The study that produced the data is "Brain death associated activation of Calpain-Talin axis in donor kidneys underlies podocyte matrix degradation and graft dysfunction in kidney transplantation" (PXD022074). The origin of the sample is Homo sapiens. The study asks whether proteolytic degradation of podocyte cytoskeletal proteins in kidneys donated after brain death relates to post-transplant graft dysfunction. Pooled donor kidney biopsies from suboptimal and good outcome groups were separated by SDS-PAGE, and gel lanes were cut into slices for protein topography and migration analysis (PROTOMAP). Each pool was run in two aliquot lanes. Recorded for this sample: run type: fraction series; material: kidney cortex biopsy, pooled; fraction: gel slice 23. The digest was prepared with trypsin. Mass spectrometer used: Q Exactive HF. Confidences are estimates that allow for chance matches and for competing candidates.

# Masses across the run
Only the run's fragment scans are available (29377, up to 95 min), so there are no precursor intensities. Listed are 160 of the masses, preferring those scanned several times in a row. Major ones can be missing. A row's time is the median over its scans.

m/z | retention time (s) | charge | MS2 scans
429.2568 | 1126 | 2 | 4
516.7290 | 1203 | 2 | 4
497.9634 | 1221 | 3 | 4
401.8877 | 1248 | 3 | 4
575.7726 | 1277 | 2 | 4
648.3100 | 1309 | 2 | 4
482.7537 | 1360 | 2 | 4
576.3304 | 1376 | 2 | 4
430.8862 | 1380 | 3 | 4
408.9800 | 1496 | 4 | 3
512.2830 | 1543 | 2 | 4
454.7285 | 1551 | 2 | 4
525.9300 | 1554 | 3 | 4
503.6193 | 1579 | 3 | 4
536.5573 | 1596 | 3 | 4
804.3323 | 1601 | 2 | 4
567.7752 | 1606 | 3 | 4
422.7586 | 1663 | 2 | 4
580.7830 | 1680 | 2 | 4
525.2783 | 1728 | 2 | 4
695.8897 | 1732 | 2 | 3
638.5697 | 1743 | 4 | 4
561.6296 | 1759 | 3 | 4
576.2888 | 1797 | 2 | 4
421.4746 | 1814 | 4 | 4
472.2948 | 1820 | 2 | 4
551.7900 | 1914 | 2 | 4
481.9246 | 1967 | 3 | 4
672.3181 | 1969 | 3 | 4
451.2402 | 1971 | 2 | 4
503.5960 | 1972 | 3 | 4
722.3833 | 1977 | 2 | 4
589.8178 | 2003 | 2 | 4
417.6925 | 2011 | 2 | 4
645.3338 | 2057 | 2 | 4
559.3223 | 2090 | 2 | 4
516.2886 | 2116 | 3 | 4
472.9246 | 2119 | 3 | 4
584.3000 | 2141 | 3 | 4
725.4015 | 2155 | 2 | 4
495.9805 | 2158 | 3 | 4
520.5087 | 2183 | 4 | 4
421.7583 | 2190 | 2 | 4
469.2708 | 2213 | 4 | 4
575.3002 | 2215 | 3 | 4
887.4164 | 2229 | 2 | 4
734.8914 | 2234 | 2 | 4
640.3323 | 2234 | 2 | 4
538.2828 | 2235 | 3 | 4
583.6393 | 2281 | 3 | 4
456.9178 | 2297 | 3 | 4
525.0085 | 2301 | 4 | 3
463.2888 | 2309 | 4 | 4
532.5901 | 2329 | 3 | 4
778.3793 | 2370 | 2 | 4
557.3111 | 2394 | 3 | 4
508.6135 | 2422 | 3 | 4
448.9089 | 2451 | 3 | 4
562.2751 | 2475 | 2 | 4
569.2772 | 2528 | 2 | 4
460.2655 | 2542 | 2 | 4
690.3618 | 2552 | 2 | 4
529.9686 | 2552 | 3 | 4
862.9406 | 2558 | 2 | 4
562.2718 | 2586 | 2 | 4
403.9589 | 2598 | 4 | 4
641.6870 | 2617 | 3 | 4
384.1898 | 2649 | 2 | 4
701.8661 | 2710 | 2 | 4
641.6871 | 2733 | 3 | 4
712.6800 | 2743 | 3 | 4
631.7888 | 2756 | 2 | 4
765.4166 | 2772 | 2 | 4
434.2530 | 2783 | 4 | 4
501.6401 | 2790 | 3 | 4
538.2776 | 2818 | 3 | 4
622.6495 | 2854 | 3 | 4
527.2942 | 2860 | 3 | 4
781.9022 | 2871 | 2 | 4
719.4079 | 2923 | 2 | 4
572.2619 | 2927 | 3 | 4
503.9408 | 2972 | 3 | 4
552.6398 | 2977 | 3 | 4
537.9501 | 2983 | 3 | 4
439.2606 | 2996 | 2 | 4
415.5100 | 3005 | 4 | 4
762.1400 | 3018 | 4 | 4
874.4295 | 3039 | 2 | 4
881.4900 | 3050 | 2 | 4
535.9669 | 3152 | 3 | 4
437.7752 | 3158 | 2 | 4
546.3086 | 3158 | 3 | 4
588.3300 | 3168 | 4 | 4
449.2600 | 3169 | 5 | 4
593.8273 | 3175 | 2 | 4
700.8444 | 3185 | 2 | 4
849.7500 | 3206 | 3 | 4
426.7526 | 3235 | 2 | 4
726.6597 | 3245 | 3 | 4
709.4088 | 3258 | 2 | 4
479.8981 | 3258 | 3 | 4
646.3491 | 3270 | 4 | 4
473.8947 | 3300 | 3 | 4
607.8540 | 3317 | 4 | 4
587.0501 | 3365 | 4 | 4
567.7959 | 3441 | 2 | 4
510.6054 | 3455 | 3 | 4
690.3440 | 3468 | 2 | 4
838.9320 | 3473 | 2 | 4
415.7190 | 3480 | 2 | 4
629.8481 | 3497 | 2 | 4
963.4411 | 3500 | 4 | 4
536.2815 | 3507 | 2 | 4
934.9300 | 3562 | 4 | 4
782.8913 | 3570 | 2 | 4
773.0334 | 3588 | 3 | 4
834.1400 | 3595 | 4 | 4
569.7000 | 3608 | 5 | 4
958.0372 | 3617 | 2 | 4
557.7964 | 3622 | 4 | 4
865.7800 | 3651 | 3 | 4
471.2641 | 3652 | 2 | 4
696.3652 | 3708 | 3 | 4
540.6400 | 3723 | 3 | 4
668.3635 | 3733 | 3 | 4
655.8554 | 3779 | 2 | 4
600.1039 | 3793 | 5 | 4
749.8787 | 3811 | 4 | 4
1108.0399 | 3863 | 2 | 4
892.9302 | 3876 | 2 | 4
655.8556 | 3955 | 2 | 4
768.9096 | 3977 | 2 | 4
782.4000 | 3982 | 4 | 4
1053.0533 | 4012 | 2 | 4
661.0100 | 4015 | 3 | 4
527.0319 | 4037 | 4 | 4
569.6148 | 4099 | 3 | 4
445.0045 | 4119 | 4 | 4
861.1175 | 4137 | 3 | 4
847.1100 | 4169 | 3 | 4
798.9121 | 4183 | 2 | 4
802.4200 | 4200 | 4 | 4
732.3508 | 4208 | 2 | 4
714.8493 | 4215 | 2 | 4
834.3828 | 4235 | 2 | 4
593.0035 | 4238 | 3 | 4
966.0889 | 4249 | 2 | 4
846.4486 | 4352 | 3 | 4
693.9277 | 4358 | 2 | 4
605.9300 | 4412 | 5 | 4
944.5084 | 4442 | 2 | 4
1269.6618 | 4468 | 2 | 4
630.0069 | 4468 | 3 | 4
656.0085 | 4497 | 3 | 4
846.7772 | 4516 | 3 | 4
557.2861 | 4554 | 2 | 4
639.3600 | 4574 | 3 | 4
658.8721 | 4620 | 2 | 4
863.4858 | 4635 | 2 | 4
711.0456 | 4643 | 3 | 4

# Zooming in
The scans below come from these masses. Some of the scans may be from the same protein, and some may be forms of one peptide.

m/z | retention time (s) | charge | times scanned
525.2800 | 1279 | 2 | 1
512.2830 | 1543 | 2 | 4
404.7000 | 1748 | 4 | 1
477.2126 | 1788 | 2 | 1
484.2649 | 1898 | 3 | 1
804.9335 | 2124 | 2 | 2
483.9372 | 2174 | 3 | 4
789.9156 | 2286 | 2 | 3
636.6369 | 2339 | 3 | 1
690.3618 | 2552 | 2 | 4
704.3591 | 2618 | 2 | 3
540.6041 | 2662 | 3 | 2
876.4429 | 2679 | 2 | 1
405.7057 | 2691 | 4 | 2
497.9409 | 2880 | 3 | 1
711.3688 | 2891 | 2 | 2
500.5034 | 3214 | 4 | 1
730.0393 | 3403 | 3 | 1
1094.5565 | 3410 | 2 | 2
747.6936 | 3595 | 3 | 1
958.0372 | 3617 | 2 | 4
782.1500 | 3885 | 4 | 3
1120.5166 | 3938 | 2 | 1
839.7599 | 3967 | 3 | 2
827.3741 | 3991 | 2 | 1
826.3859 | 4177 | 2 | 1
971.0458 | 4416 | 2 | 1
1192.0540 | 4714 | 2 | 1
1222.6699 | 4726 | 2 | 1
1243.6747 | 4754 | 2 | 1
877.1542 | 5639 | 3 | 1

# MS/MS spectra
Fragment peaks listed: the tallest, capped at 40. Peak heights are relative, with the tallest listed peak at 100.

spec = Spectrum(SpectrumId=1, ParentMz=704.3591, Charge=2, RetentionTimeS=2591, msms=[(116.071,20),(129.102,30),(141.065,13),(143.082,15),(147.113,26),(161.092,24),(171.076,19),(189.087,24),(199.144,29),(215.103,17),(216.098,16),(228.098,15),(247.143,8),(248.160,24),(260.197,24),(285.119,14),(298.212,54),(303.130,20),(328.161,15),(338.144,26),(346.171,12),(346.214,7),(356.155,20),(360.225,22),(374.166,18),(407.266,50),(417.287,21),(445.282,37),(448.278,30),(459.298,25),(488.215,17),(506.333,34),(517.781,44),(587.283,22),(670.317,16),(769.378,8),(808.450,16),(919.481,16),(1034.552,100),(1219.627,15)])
Possible peptides:
- STGGAPT(fo)FNVTVTK	good, 85%
- something unlisted	speculative, 15%
Source protein: Profilin-1 (PFN1, P07737)
Peak identities:
y1	147.113
y2	248.160
y4	448.278
y7	808.450
y9	1034.552
y9++	517.781
y12	1219.627
b2	189.087
b4	303.130
b5	374.166
y1-H2O	129.102
y8-H2O	919.481
b2-H2O	171.076
b3-H2O	228.098
b4-H2O	285.119
b5-H2O	356.155
a2	161.092
a5	346.171
int(TGG)	216.098
int(PT(fo)FN)	488.215
int(PT(fo)FNV)	587.283

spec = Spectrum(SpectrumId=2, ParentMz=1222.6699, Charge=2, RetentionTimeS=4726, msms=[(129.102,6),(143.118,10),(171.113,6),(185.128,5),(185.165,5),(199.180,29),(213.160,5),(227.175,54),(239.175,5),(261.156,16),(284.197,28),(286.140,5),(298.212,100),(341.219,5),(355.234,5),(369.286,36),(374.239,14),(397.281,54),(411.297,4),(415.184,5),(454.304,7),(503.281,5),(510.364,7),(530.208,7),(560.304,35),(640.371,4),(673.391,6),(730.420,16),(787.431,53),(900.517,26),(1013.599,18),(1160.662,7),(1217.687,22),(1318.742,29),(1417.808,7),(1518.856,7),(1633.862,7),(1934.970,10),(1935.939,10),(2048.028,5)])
Possible peptides:
- LIAVIGDEDTVTGFLLGGIGELNK	firm, 99%
Source protein: V-type proton ATPase subunit F (ATP6V1F, Q16864)
Peak identities:
y2	261.156
y3	374.239
y4	503.281
y5	560.304
y6	673.391
y8	787.431
y9	900.517
y10	1013.599
y11	1160.662
y12	1217.687
y13	1318.742
y14	1417.808
y15	1518.856
y16	1633.862
y19	1934.970
b2	227.175
b3	298.212
b4	397.281
b5	510.364
y1-H2O	129.102
a2	199.180
a4	369.286
int(AV-CO)	143.118
int(AV)	171.113
int(IA)	185.128
int(VI-CO)	185.165
int(VI)	213.160
int(IAV)	284.197
int(IGD)	286.140
int(AVIG)	341.219
int(IGDE)	415.184

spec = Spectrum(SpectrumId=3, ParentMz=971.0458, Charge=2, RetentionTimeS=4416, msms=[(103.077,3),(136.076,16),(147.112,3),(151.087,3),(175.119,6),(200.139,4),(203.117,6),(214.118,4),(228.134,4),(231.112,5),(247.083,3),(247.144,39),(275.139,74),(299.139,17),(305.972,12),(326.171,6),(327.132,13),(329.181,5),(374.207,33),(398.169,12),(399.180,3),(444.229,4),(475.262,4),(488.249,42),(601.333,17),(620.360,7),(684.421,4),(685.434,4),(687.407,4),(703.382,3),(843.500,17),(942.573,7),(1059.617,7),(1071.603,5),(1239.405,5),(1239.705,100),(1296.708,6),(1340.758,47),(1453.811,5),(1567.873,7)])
Possible peptides:
- (+26)-TFVNITPAEVGVLVGKDR	good, 90%
Source protein: Profilin-1 (PFN1, P07737)
Peak identities:
y1	175.119
y4	475.262
y6	687.407
y8	843.500
y9	942.573
y10	1071.603
y12	1239.705
y12++	620.360
y13	1340.758
y15	1567.873
b2	275.139
b3	374.207
b4	488.249
b5	601.333
a2	247.144
int(NI-CO)	200.139
int(VN)	214.118
int(NI)	228.134
int(NIT)	329.181

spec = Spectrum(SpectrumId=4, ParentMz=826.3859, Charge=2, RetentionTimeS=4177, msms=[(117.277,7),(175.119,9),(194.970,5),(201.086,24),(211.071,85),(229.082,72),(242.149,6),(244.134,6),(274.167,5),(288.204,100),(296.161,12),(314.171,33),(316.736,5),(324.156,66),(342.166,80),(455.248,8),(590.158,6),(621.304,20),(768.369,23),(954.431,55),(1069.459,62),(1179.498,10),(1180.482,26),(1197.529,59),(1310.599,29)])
Possible peptides:
- (+26)-DSLLQDGEFSMDLR	good, 85%
- something unlisted	speculative, 15%
Source protein: Profilin-1 (PFN1, P07737)
Peak identities:
y1	175.119
y2	288.204
y5	621.304
y6	768.369
y8	954.431
y9	1069.459
y10	1197.529
y11	1310.599
b2	229.082
b3	342.166
b4	455.248
y10-H2O	1179.498
y10-NH3	1180.482
b2-H2O	211.071
b3-H2O	324.156
a2	201.086
a3	314.171
int(LQ)	242.149

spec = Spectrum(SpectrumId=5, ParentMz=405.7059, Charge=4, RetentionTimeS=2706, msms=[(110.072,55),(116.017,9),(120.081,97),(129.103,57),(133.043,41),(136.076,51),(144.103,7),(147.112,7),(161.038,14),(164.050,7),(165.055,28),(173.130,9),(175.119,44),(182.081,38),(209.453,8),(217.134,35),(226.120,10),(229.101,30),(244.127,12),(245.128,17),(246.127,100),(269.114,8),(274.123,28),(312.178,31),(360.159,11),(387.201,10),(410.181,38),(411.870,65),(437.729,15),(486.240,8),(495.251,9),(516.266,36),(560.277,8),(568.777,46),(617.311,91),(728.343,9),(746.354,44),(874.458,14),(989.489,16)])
Possible peptides:
- C(cam)ILPFDKETGFHR	firm, 99%
Source protein: SRA stem-loop-interacting RNA-binding protein, mitochondrial (SLIRP, Q9GZT3)
Peak identities:
y1	175.119
y2	312.178
y4	516.266
y5	617.311
y8	989.489
y8++	495.251
y9++	568.777
y10+++	411.870
b2	274.123
b3	387.201
b6	746.354
b7	874.458
b7++	437.729
y8-H2O++	486.240
b6-H2O	728.343
a1	133.043
a2	246.127
int(PF-CO)	217.134
int(PF)	245.128
immonium H	110.072
immonium F	120.081

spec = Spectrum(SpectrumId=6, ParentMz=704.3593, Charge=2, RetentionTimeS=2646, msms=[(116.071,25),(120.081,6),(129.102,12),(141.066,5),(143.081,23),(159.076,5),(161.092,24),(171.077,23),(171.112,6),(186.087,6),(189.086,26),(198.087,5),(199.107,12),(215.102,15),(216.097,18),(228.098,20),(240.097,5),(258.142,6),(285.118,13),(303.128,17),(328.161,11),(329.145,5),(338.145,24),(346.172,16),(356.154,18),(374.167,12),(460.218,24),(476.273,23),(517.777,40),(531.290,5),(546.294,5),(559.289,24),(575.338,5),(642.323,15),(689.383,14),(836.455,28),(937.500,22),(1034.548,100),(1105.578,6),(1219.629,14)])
The same precursor as scan 1. A modification may sit on another residue here, which would move the fragments between the two sites. Shared peaks include that scan's b2, b4, b5, y9, y9++ and y12.
Possible peptides:
- STGGAPTFNVTVT(fo)K	fair, 75%
- STGGAPTFNVT(fo)VTK	speculative, 15%
Source protein: Profilin-1 (PFN1, P07737)
Peak identities, taking the likeliest candidate:
y4	476.273
y5	575.338
y6	689.383
y7	836.455
y8	937.500
y9	1034.548
y9++	517.777
y10	1105.578
y12	1219.629
b2	189.086
b4	303.128
b5	374.167
y1-H2O	129.102
y2-H2O	258.142
b2-H2O	171.077
b3-H2O	228.098
b4-H2O	285.118
b5-H2O	356.154
a2	161.092
a5	346.172
int(TG-H2O)	141.066
int(TG)	159.076
int(PT-CO)	171.112
int(GGA)	186.087
int(TGG-H2O)	198.087
int(PT)	199.107
int(TGG)	216.097
int(PTFN)	460.218
int(PTFNV)	559.289
immonium F	120.081

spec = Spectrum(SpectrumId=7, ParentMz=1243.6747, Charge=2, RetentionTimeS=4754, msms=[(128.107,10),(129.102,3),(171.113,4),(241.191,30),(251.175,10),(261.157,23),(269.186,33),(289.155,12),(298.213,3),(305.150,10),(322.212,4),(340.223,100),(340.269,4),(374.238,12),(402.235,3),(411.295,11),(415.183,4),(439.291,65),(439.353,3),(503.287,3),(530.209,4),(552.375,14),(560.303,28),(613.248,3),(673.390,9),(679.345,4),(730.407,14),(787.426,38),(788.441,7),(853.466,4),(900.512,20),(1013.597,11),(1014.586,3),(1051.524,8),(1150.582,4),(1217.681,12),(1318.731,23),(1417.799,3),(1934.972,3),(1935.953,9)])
Against scan 2, this peptide measures about 42.01 Da heavier. The peaks in common include that scan's y6, y8, y9, y10, y12, y13, y14 and y19. Shifted by that mass: scan 2's b2 to 269.186, b3 to 340.223, b4 to 439.291, b5 to 552.375.
Possible peptides:
- (ac)-LIAVIGDEDTVTGFLLGGIGELNK	good, 90%
Source protein: V-type proton ATPase subunit F (ATP6V1F, Q16864)
Peak identities:
y2	261.157
y3	374.238
y4	503.287
y5	560.303
y6	673.390
y7	730.407
y8	787.426
y9	900.512
y10	1013.597
y12	1217.681
y13	1318.731
y14	1417.799
y19	1934.972
b2	269.186
b3	340.223
b4	439.291
b5	552.375
b8	853.466
y1-H2O	129.102
b2-H2O	251.175
b3-H2O	322.212
b10-H2O	1051.524
a1	128.107
a2	241.191
a4	411.295
int(AV)	171.113
int(IGDE)	415.183

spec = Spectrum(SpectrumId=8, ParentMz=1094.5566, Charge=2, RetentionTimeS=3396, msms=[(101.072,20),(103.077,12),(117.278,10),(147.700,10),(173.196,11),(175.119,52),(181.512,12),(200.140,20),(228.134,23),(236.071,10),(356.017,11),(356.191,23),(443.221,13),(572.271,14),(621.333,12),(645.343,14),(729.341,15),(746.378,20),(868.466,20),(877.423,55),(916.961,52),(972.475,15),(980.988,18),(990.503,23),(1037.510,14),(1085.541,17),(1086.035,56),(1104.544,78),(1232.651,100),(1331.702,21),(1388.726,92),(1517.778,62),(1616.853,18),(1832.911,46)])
Possible peptides:
- NLQSEVEGVKNIMTQNVER	firm, 99%
Source protein: Vesicle-associated membrane protein 8 (VAMP8, Q9BV40)
Peak identities:
y1	175.119
y5	645.343
y6	746.378
y7	877.423
y8	990.503
y9	1104.544
y10	1232.651
y11	1331.702
y12	1388.726
y13	1517.778
y14	1616.853
y16	1832.911
y16++	916.961
y17++	980.988
b2	228.134
b3	356.191
b4	443.221
b5	572.271
y6-NH3	729.341
y8-H2O	972.475
a2	200.140
parent-H2O++	1085.541
parent-NH3++	1086.035
immonium Q	101.072

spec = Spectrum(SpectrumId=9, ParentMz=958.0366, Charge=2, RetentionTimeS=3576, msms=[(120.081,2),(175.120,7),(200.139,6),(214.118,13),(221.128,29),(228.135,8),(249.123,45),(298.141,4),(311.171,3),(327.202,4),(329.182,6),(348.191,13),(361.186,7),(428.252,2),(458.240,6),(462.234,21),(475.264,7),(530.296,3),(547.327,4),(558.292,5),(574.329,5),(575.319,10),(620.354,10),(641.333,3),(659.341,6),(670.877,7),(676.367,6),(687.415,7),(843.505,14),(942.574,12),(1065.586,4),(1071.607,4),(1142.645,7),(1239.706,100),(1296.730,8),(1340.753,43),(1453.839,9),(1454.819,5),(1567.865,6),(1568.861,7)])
Against scan 3, this peptide measures about 26.02 Da lighter. The peaks in common include scan 3's y4, y6, y8, y9, y10, y12, y12++ and y13. Shifted by that mass: scan 3's b2 to 249.123, b3 to 348.191, b4 to 462.234, b5 to 575.319.
Possible peptides:
- TFVNITPAEVGVLVGKDR	firm, 99%
Source protein: Profilin-1 (PFN1, P07737)
Peak identities:
y1	175.120
y4	475.264
y5	574.329
y6	687.415
y8	843.505
y9	942.574
y10	1071.607
y11	1142.645
y12	1239.706
y12++	620.354
y13	1340.753
y13++	670.877
y14	1453.839
b2	249.123
b3	348.191
b4	462.234
b5	575.319
b6	676.367
y4-NH3	458.240
b5-NH3	558.292
b6-NH3	659.341
a2	221.128
a5	547.327
int(NI-CO)	200.139
int(VN)	214.118
int(NI)	228.135
int(PAE)	298.141
int(NIT-H2O)	311.171
int(VNI)	327.202
int(NIT)	329.182
int(FVN)	361.186
int(VNIT)	428.252
immonium F	120.081

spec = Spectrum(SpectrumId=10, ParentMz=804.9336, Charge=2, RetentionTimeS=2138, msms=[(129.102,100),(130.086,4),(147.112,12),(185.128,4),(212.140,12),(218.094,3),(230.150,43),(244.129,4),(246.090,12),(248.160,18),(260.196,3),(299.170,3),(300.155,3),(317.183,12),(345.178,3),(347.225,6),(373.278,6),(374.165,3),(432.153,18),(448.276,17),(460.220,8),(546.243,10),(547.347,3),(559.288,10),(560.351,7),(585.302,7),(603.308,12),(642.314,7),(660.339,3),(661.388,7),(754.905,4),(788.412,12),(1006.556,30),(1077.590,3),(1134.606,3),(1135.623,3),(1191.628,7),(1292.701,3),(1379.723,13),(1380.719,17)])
Relative to scan 1, this peptide measures about 201.15 Da heavier. Shared peaks include scan 1's y1, y2 and y4.
Possible peptides:
- TKSTGGAPTFNVTVTK	firm, 99%
Source protein: Profilin-1 (PFN1, P07737)
Peak identities:
y1	147.112
y2	248.160
y3	347.225
y4	448.276
y5	547.347
y6	661.388
y9	1006.556
y10	1077.590
y11	1134.606
y12	1191.628
y13	1292.701
y14	1379.723
b2	230.150
b3	317.183
b7	603.308
y1-H2O	129.102
y1-NH3	130.086
y11-NH3++	559.288
b2-H2O	212.140
b3-H2O	299.170
b3-NH3	300.155
b7-H2O	585.302
int(PTFN)	460.220
int(PTFNVT)	660.339
y14 13C	1380.719

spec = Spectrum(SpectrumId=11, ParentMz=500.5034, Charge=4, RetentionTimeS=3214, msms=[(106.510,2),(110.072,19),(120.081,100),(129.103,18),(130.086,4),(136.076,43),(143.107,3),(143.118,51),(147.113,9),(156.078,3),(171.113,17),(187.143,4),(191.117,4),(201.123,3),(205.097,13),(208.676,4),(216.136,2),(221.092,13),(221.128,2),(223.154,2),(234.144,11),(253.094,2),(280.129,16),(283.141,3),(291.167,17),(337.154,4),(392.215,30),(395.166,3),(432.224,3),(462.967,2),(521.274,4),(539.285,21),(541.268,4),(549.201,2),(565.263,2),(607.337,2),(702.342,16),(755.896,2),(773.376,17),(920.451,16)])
Possible peptides:
- AVEQHN(deam)GKTIFAYFTGSK	good, 85%
- something unlisted	speculative, 15%
Source protein: Thioredoxin domain-containing protein 17 (TXNDC17, Q9BRA2)
Peak identities:
y1	147.113
y2	234.144
y3	291.167
y4	392.215
y5	539.285
y6	702.342
y7	773.376
y8	920.451
b2	171.113
b5	565.263
b5++	283.141
y1-H2O	129.103
y1-NH3	130.086
y2-H2O	216.136
y5-H2O	521.274
a2	143.118
int(HN(deam))	253.094
int(EQH)	395.166
immonium H	110.072
immonium F	120.081
immonium Y	136.076

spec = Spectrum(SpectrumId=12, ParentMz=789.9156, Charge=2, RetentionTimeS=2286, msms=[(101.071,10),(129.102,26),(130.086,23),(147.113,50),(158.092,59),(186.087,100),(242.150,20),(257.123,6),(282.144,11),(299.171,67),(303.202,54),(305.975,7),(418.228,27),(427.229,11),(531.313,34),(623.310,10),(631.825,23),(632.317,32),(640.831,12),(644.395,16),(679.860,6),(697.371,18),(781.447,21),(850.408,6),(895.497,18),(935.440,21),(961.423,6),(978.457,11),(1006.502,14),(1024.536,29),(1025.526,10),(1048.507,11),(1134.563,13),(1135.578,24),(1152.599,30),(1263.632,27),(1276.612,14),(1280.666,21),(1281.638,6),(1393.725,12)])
Possible peptides:
- NALQQENHIIDGVK	firm, 99%
Source protein: SRA stem-loop-interacting RNA-binding protein, mitochondrial (SLIRP, Q9GZT3)
Peak identities:
y1	147.113
y3	303.202
y4	418.228
y5	531.313
y6	644.395
y7	781.447
y8	895.497
y9	1024.536
y10	1152.599
y11	1280.666
y11++	640.831
y12	1393.725
y12++	697.371
b2	186.087
b3	299.171
b4	427.229
b8	935.440
b9	1048.507
b11	1276.612
y1-H2O	129.102
y1-NH3	130.086
y10-NH3	1135.578
y11-NH3	1263.632
y11-H2O++	631.825
y11-NH3++	632.317
b3-NH3	282.144
a2	158.092
int(LQ)	242.150
int(QQ)	257.123
immonium Q	101.071

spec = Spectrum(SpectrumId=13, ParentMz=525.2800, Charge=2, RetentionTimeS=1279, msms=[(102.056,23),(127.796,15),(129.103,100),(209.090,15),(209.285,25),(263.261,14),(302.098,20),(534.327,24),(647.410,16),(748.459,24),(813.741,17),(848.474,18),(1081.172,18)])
Possible peptides:
- DGETLTTKGK	good, 90%
Source protein: Adrenodoxin, mitochondrial (FDX1, P10109)
Peak identities:
y5	534.327
y6	647.410
y7	748.459
b3	302.098
y1-H2O	129.103
immonium E	102.056

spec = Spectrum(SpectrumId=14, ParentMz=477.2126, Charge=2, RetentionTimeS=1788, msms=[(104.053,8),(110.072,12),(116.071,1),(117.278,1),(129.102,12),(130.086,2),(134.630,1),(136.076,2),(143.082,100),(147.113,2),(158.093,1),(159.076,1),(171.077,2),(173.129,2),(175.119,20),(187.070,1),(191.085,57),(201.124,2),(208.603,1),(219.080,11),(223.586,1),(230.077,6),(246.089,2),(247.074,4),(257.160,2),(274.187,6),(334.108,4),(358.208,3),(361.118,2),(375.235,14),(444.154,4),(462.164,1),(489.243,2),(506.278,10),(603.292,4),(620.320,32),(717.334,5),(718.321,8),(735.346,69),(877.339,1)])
Possible peptides:
- SMDNMTVR	firm, 99%
Source protein: Adrenodoxin, mitochondrial (FDX1, P10109)
Peak identities:
y1	175.119
y2	274.187
y3	375.235
y4	506.278
y5	620.320
y6	735.346
b2	219.080
b3	334.108
y1-NH3	158.093
y2-NH3	257.160
y3-NH3	358.208
y4-NH3	489.243
y5-NH3	603.292
y6-H2O	717.334
y6-NH3	718.321
a2	191.085
int(TV-CO)	173.129
int(TV)	201.124
int(DN)	230.077
int(NM)	246.089
int(MD)	247.074
int(MDN)	361.118
int(DNMT)	462.164
immonium M	104.053

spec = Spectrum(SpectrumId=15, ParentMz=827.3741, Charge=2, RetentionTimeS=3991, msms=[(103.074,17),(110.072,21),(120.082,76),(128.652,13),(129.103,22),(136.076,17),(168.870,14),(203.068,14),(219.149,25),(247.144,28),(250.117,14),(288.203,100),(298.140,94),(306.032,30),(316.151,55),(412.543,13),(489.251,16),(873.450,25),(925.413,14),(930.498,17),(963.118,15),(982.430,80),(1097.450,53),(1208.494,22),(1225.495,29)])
Possible peptides:
- DSLLQDGEFS(fo)MDLR	fair, 80%
- something unlisted	speculative, 20%
Source protein: Profilin-1 (PFN1, P07737), if the peptide is right
Peak identities:
y2	288.203
y7	925.413
y8	982.430
y9	1097.450
y10	1225.495
b2	203.068
b3	316.151
y10-NH3	1208.494
b3-H2O	298.140
immonium F	120.082

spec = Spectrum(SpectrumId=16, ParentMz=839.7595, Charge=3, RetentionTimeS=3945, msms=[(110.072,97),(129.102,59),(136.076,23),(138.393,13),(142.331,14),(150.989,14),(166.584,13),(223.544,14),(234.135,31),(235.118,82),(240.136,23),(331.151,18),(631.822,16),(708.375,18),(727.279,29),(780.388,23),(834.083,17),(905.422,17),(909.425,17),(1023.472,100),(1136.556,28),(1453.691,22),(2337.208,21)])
Possible peptides:
- HPNFLVVEKDTTINEIEDTFR	good, 90%
Source protein: V-type proton ATPase subunit F (ATP6V1F, Q16864)
Peak identities:
y6	780.388
y7	909.425
y8	1023.472
y9	1136.556
y12	1453.691
b2	235.118
b6	708.375
b3-H2O	331.151
parent-NH3+++	834.083
immonium H	110.072

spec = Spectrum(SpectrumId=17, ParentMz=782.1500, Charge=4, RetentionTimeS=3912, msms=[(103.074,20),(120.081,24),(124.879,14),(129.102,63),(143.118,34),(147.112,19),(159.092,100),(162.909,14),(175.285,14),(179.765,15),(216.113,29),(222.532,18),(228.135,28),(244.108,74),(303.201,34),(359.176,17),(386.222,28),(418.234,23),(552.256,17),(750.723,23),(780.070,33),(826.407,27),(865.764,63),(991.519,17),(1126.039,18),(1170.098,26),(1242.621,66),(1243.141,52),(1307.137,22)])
Possible peptides:
- GLGWVQFSSEEGLRNALQQENHIIDGVK via the M+1 peak	speculative, 10%
- GLGWVQFSSEEGLRN(deam)ALQQENHIIDGVK	speculative, 10%
- GLGWVQFSSEEGLRNALQQEN(deam)HIIDGVK	speculative, 10%
- something unlisted	fair, 70%
Source protein: SRA stem-loop-interacting RNA-binding protein, mitochondrial (SLIRP, Q9GZT3), if the peptide is right
Peak identities, taking the likeliest candidate:
y1	147.112
y3	303.201
y4	418.234
y20+++	750.723
y22++	1242.621
b3	228.135
y1-H2O	129.102
a2	143.118
immonium F	120.081
immonium W	159.092

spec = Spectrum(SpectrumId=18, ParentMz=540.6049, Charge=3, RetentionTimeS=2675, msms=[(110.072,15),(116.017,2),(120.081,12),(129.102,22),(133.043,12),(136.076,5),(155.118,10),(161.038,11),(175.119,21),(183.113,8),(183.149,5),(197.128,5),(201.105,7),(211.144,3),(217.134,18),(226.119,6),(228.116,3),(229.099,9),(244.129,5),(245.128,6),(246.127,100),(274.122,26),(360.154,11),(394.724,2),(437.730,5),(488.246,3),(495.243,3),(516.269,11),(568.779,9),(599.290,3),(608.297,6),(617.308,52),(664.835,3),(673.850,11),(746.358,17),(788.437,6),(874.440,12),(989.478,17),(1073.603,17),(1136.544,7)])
The same neutral mass as scan 5, at another charge. The peaks in common include that scan's b7, b7++, y1, y4, y5, y8, y8++ and y9++.
Possible peptides:
- C(cam)ILPFDKETGFHR	firm, 99%
Source protein: SRA stem-loop-interacting RNA-binding protein, mitochondrial (SLIRP, Q9GZT3)
Peak identities:
y1	175.119
y4	516.269
y5	617.308
y8	989.478
y8++	495.243
y9	1136.544
y9++	568.779
y11++	673.850
b2	274.122
b6	746.358
b7	874.440
b7++	437.730
y10-H2O++	608.297
y11-H2O++	664.835
a1	133.043
a2	246.127
int(LP-CO)	183.149
int(LP)	211.144
int(PF-CO)	217.134
int(DK)	244.129
int(PF)	245.128
int(PFD)	360.154
immonium H	110.072
immonium F	120.081

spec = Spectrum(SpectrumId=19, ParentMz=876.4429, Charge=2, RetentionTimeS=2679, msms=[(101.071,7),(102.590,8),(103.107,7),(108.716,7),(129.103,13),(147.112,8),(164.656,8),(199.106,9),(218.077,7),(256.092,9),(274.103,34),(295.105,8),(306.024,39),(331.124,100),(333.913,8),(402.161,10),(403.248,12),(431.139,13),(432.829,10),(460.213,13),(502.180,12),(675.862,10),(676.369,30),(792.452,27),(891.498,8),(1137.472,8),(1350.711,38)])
Possible peptides:
- (fo)-STGGAPTFNVTVTKTDK	speculative, 35%
- something unlisted	fair, 65%
Source protein: Profilin-1 (PFN1, P07737), if the peptide is right
Peak identities:
y1	147.112
y7	792.452
y8	891.498
y12	1350.711
y12++	675.862
b3	274.103
b4	331.124
b5	402.161
y1-H2O	129.103
b3-H2O	256.092
int(PT)	199.106

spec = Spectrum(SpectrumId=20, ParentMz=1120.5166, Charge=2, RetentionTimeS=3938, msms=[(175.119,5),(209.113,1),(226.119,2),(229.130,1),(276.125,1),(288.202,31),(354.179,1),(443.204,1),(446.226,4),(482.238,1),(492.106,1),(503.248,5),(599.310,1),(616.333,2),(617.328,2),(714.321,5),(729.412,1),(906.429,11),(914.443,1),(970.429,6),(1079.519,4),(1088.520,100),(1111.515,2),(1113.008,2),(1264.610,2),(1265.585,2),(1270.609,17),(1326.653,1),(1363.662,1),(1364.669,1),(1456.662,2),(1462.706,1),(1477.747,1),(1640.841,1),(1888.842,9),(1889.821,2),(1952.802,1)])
Possible peptides:
- C(pyrocam)SVIRDSLLQDGEFSM(ox)DLR	speculative, 35%
- something unlisted	fair, 65%
Source protein: Profilin-1 (PFN1, P07737), if the peptide is right
Peak identities:
y1	175.119
y2	288.202
y8	970.429
b4	443.204
b6	714.321
b8	914.443
b11	1270.609
b13	1456.662
b17	1952.802
y8-CH4SO	906.429
b17-CH4SO	1888.842
parent-CH4SO++	1088.520
parent-H2O++	1111.515

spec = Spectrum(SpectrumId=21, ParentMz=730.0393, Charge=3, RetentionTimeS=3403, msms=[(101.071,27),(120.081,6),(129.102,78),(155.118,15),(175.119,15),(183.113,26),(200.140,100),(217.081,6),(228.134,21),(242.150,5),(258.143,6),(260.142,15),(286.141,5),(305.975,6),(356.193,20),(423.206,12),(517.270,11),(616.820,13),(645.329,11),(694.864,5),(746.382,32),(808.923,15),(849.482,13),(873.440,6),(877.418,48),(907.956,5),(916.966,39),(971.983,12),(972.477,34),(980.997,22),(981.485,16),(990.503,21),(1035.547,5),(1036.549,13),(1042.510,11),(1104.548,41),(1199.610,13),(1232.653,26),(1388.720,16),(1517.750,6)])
The same neutral mass as scan 8, at another charge and at about the same time. Recurring here: scan 8's y7, y8, y9, y10, y12, y13, y16++ and y17++.
Possible peptides:
- NLQSEVEGVKNIMTQNVER	firm, 99%
Source protein: Vesicle-associated membrane protein 8 (VAMP8, Q9BV40)
Peak identities:
y1	175.119
y4	517.270
y5	645.329
y6	746.382
y7	877.418
y8	990.503
y9	1104.548
y10	1232.653
y10++	616.820
y12	1388.720
y12++	694.864
y13	1517.750
y14++	808.923
y15++	873.440
y16++	916.966
y17++	980.997
b2	228.134
b3	356.193
y8-H2O	972.477
y16-H2O++	907.956
y17-H2O++	971.983
a2	200.140
int(SE)	217.081
int(LQ)	242.150
int(VEG)	286.141
immonium Q	101.071

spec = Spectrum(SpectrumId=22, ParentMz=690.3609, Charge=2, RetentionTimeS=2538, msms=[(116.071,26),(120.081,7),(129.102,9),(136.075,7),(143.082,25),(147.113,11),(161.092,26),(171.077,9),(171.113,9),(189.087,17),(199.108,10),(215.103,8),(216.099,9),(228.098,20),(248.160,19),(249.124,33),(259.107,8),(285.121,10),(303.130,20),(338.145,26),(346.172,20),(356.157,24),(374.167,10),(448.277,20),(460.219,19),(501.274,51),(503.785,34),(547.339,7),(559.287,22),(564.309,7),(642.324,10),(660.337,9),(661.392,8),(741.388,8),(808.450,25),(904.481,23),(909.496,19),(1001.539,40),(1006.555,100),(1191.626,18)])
Compared with scan 1, the neutral mass is about 28.00 Da lighter. Shared peaks include scan 1's b2, b4, b5, y1, y2, y4 and y7. Moved by the same mass, divided by the ion's charge: that scan's y9 to 1006.555, y9++ to 503.785, y12 to 1191.626.
Possible peptides:
- STGGAPTFNVTVTK	firm, 99%
Source protein: Profilin-1 (PFN1, P07737)
Peak identities:
y1	147.113
y2	248.160
y4	448.277
y5	547.339
y6	661.392
y7	808.450
y8	909.496
y9	1006.555
y9++	503.785
y12	1191.626
b2	189.087
b4	303.130
b5	374.167
y1-H2O	129.102
b2-H2O	171.077
b3-H2O	228.098
b4-H2O	285.121
b5-H2O	356.157
a2	161.092
a5	346.172
int(PT-CO)	171.113
int(PT)	199.108
int(TGG)	216.099
int(TF)	249.124
int(PTFN)	460.219
int(PTFNV)	559.287
int(PTFNVT)	660.337
immonium F	120.081

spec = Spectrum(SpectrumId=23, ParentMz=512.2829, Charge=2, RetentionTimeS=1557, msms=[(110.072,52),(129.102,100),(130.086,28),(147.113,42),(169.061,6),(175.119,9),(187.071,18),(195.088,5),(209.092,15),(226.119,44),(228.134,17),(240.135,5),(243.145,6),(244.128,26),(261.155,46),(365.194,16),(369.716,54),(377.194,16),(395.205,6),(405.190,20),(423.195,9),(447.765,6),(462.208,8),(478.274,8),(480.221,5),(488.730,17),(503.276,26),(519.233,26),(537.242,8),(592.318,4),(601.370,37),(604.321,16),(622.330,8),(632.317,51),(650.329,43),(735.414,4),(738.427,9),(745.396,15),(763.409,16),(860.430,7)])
Possible peptides:
- EGVHGGLINK	firm, 99%
Source protein: Profilin-1 (PFN1, P07737)
Peak identities:
y1	147.113
y2	261.155
y6	601.370
y7	738.427
y7++	369.716
y9++	447.765
b2	187.071
b4	423.195
b5	480.221
b6	537.242
b7	650.329
b8	763.409
y1-H2O	129.102
y1-NH3	130.086
y2-H2O	243.145
y2-NH3	244.128
b2-H2O	169.061
b4-H2O	405.190
b5-H2O	462.208
b6-H2O	519.233
b7-H2O	632.317
b8-H2O	745.396
b9-NH3	860.430
a4	395.205
a7	622.330
a8	735.414
parent-H2O++	503.276
int(HG)	195.088
int(IN)	228.134
int(HGGL)	365.194
immonium H	110.072

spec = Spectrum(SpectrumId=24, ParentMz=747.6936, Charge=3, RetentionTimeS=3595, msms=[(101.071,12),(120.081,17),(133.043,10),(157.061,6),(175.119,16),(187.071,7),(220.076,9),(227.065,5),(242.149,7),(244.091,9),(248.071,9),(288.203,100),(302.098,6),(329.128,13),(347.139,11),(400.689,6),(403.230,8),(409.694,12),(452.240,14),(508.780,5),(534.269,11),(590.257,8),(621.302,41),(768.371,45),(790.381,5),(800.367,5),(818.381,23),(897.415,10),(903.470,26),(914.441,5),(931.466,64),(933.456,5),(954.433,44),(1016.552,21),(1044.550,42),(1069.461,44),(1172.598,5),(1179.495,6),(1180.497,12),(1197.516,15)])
Compared with scan 4, the neutral mass is about 589.30 Da heavier. Shared peaks include scan 4's y1, y2, y5, y6, y8, y9 and y10. Moved by the same mass: scan 4's b2 to 818.381 (b7 here), b3 to 931.466 (b8 here), b4 to 1044.550 (b9 here).
Possible peptides:
- C(cam)SVIRDSLLQDGEFSMDLR	firm, 99%
Source protein: Profilin-1 (PFN1, P07737)
Peak identities:
y1	175.119
y2	288.203
y3	403.230
y4	534.269
y5	621.302
y6	768.371
y7	897.415
y8	954.433
y9	1069.461
y10	1197.516
b2	248.071
b3	347.139
b7	818.381
b7++	409.694
b8	931.466
b9	1044.550
b10	1172.598
y10-NH3	1180.497
y10-H2O++	590.257
b3-H2O	329.128
b7-H2O	800.367
b7-H2O++	400.689
b8-NH3	914.441
a1	133.043
a2	220.076
a8	903.470
a9	1016.552
int(GE)	187.071
int(LQ)	242.149
int(QD)	244.091
int(DGE)	302.098
immonium Q	101.071
immonium F	120.081

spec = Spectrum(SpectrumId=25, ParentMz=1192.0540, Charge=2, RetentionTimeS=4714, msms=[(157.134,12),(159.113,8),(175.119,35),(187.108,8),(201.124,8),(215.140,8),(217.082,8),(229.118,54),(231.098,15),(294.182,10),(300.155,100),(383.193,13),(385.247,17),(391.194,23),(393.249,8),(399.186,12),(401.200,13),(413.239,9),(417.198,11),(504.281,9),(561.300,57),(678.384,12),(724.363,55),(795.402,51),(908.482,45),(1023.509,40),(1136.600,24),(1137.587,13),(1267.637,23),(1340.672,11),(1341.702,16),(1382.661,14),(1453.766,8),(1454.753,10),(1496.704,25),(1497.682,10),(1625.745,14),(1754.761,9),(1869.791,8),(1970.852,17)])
Possible peptides:
- LDAITDEENDMLDLAYGLTDR	firm, 99%
Source protein: Adrenodoxin, mitochondrial (FDX1, P10109)
Peak identities:
y1	175.119
y3	391.194
y4	504.281
y5	561.300
y6	724.363
y7	795.402
y8	908.482
y9	1023.509
y10	1136.600
y11	1267.637
y12	1382.661
y13	1496.704
y14	1625.745
y17	1970.852
b2	229.118
b3	300.155
b4	413.239
a2	201.124
a4	385.247
int(IT)	215.140
int(TD)	217.082
int(DAIT)	401.200

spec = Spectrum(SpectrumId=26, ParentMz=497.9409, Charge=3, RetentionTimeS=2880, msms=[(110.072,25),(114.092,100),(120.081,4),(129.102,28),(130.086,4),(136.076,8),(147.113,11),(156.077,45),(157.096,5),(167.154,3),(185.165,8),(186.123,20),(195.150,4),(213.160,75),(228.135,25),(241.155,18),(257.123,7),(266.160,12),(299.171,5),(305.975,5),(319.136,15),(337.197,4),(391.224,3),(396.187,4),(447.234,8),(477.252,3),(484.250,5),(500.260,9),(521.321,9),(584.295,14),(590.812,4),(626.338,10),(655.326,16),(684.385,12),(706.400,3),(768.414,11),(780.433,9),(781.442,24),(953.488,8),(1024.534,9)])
Possible peptides:
- (ac)-VVAGVANALAHKYH	good, 85%
- something unlisted	speculative, 15%
Source protein: Hemoglobin subunit beta (HBB, P68871) (or a close relative)
Peak identities:
y1	156.077
y2	319.136
y3	447.234
y4	584.295
y5	655.326
y6	768.414
y8	953.488
y8++	477.252
y9	1024.534
y11++	590.812
y12++	626.338
b2	241.155
a1	114.092
a2	213.160
int(GV-CO)	129.102
int(GV)	157.096
int(VAG)	228.135
int(ANA)	257.123
int(HK)	266.160
int(NAL)	299.171
int(AHK)	337.197
int(AHKY)	500.260
immonium H	110.072
immonium Y	136.076

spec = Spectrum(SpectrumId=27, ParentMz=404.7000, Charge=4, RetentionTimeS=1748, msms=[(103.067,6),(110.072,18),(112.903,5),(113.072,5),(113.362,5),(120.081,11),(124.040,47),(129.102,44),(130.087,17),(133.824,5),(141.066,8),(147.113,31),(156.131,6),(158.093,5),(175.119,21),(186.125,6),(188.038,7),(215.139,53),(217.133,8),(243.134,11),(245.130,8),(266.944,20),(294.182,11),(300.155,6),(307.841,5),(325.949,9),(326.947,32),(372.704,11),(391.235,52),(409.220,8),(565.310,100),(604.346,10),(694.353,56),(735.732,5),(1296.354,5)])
Possible peptides: no confident match

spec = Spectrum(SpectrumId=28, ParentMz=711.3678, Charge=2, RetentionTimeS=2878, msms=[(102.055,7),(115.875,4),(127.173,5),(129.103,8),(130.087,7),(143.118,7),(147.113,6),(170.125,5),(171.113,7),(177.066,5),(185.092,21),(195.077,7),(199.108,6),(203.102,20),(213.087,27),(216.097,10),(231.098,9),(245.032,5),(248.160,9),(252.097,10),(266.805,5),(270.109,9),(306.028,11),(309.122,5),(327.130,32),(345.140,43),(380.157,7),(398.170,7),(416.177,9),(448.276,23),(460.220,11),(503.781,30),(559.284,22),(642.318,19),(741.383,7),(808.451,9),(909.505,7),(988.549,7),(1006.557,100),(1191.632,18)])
Compared with scan 22, the neutral mass is about 42.01 Da heavier. Shared peaks include that scan's y1, y2, y4, y7, y8, y9, y9++ and y12. Shifted by that mass: that scan's b2 to 231.098, b4 to 345.140, b5 to 416.177.
Possible peptides:
- (ac)-STGGAPTFNVTVTK	fair, 80%
- something unlisted	speculative, 20%
Source protein: Profilin-1 (PFN1, P07737), if the peptide is right
Peak identities:
y1	147.113
y2	248.160
y4	448.276
y7	808.451
y8	909.505
y9	1006.557
y9++	503.781
y12	1191.632
b2	231.098
b4	345.140
b5	416.177
y1-H2O	129.103
y1-NH3	130.087
y9-H2O	988.549
b2-H2O	213.087
b3-H2O	270.109
b4-H2O	327.130
b5-H2O	398.170
a1	102.055
a2	203.102
int(PT-CO)	171.113
int(PT)	199.108
int(TGG)	216.097
int(PTFN)	460.220
int(PTFNV)	559.284

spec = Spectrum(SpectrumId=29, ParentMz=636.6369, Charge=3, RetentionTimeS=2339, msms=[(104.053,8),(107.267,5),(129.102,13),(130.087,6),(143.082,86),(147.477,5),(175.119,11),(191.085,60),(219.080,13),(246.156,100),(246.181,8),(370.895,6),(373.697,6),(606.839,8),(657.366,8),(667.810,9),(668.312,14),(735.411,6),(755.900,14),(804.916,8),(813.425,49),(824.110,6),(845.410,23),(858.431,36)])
Possible peptides:
- SMDNM(ox)TVRVPETVADAR	good, 90%
Source protein: Adrenodoxin, mitochondrial (FDX1, P10109)
Peak identities:
y1	175.119
y2	246.156
y8	858.431
y11++	606.839
y12++	657.366
y15++	845.410
b2	219.080
a2	191.085
immonium M	104.053

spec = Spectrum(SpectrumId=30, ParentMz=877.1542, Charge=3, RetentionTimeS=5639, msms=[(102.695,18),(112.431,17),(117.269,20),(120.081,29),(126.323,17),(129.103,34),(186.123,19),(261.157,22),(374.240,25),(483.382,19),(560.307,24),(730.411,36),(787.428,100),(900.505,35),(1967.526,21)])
Compared with scan 2, the neutral mass is about 185.12 Da heavier. The peaks in common include scan 2's y2, y3, y5, y8 and y9.
Possible peptides:
- GKLIAVIGDEDTVTGFLLGGIGELNK	good, 90%
Source protein: V-type proton ATPase subunit F (ATP6V1F, Q16864)
Peak identities:
y2	261.157
y3	374.240
y5	560.307
y7	730.411
y8	787.428
y9	900.505
b2	186.123
y1-H2O	129.103
immonium F	120.081

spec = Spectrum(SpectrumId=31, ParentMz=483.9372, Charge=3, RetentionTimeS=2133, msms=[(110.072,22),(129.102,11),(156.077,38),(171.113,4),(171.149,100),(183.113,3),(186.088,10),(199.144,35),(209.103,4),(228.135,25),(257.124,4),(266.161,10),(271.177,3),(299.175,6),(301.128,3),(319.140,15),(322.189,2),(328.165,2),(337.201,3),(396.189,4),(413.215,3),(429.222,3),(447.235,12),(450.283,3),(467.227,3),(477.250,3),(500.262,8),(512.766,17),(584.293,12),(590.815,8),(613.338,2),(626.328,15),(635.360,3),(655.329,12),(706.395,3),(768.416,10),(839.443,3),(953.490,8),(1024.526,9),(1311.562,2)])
Against scan 26, this peptide measures about 42.01 Da lighter. Shared peaks include that scan's y4, y5, y6, y8, y8++, y9, y11++ and y12++. Moved by the same mass: that scan's b2 to 199.144.
Possible peptides:
- VVAGVANALAHKYH	firm, 99%
Source protein: Hemoglobin subunit beta (HBB, P68871) (or a close relative)
Peak identities:
y1	156.077
y2	319.140
y3	447.235
y4	584.293
y5	655.329
y5++	328.165
y6	768.416
y7	839.443
y8	953.490
y8++	477.250
y9	1024.526
y9++	512.766
y11++	590.815
y12++	626.328
b2	199.144
y2-H2O	301.128
y3-H2O	429.222
a2	171.149
int(VA)	171.113
int(AN)	186.088
int(AH)	209.103
int(VAG)	228.135
int(ANA)	257.124
int(HK)	266.161
int(LAH)	322.189
int(LAHK)	450.283
int(AHKY)	500.262
immonium H	110.072

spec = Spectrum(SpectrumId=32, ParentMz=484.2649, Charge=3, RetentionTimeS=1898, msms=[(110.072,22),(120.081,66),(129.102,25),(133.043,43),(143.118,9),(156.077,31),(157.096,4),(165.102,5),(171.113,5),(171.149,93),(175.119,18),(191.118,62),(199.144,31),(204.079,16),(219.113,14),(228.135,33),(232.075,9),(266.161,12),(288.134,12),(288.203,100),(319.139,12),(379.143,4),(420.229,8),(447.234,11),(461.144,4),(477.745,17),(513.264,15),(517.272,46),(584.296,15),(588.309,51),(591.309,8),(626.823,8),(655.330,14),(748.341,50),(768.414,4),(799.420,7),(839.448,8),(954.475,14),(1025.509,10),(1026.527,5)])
Relative to scan 31, this peptide measures about 0.98 Da heavier. Recurring here: that scan's b2, y1, y2, y3, y4, y5, y6 and y7. Moved by the same mass, divided by the ion's charge: scan 31's y8 to 954.475, y8++ to 477.745, y9 to 1025.509, y9++ to 513.264, y11++ to 591.309.
Possible peptides:
- VVAGVAN(deam)ALAHKYH	firm, 99%
Source protein: Hemoglobin subunit beta (HBB, P68871) (or a close relative)
Peak identities:
y1	156.077
y2	319.139
y3	447.234
y4	584.296
y5	655.330
y6	768.414
y7	839.448
y7++	420.229
y8	954.475
y8++	477.745
y9	1025.509
y9++	513.264
y11++	591.309
y12++	626.823
b2	199.144
a2	171.149
int(VAG)	228.135
immonium H	110.072

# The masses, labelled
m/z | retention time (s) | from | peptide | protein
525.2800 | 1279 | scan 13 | DGETLTTKGK | FDX1
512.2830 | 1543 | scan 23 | EGVHGGLINK | PFN1
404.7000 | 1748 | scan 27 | no label | -
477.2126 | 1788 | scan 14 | SMDNMTVR | FDX1
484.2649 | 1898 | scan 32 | VVAGVAN(deam)ALAHKYH | HBB (or a close relative)
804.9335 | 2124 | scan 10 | TKSTGGAPTFNVTVTK | PFN1
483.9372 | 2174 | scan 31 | VVAGVANALAHKYH | HBB (or a close relative)
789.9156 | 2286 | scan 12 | NALQQENHIIDGVK | SLIRP
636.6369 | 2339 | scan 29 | SMDNM(ox)TVRVPETVADAR | FDX1
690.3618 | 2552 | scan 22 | STGGAPTFNVTVTK | PFN1
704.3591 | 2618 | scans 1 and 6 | STGGAPT(fo)FNVTVTK | PFN1
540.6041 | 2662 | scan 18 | C(cam)ILPFDKETGFHR | SLIRP
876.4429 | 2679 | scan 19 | (fo)-STGGAPTFNVTVTKTDK (only a guess) | PFN1, if the peptide is right
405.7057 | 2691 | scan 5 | C(cam)ILPFDKETGFHR | SLIRP
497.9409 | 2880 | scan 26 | (ac)-VVAGVANALAHKYH | HBB (or a close relative)
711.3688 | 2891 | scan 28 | (ac)-STGGAPTFNVTVTK (uncertain) | PFN1, if the peptide is right
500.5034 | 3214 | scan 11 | AVEQHN(deam)GKTIFAYFTGSK | TXNDC17
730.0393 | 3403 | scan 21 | NLQSEVEGVKNIMTQNVER | VAMP8
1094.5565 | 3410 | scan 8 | NLQSEVEGVKNIMTQNVER | VAMP8
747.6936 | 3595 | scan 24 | C(cam)SVIRDSLLQDGEFSMDLR | PFN1
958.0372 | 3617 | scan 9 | TFVNITPAEVGVLVGKDR | PFN1
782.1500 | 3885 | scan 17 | GLGWVQFSSEEGLRNALQQENHIIDGVK via the M+1 peak (only a guess) | SLIRP, if the peptide is right
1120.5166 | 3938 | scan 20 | C(pyrocam)SVIRDSLLQDGEFSM(ox)DLR (only a guess) | PFN1, if the peptide is right
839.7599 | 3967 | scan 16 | HPNFLVVEKDTTINEIEDTFR | ATP6V1F
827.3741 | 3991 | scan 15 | DSLLQDGEFS(fo)MDLR (uncertain) | PFN1, if the peptide is right
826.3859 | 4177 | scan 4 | (+26)-DSLLQDGEFSMDLR | PFN1
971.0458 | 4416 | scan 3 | (+26)-TFVNITPAEVGVLVGKDR | PFN1
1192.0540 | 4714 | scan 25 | LDAITDEENDMLDLAYGLTDR | FDX1
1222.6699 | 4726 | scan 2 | LIAVIGDEDTVTGFLLGGIGELNK | ATP6V1F
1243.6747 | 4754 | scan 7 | (ac)-LIAVIGDEDTVTGFLLGGIGELNK | ATP6V1F
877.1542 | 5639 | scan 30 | GKLIAVIGDEDTVTGFLLGGIGELNK | ATP6V1F

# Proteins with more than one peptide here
- Scans 1, 3, 4, 6, 9, 10, 22, 23 and 24: 6 peptides of Profilin-1 (PFN1, P07737). These scans cover residues 39-56, 71-105 and 117-126 of its 140 residues. Scans 15, 19, 20 and 28 may belong here too.
- Scans 2, 7, 16 and 30: 3 peptides of V-type proton ATPase subunit F (ATP6V1F, Q16864). These scans cover residues 5-30 and 33-53 of its 119 residues.
- Scans 5, 12 and 18: 2 peptides of SRA stem-loop-interacting RNA-binding protein, mitochondrial (SLIRP, Q9GZT3). These scans cover residues 48-60 and 75-88 of its 109 residues. Scan 17 may belong here too.
- Scans 13, 14, 25 and 29: 4 peptides of Adrenodoxin, mitochondrial (FDX1, P10109). These scans cover residues 75-84, 127-147 and 159-175 of its 184 residues.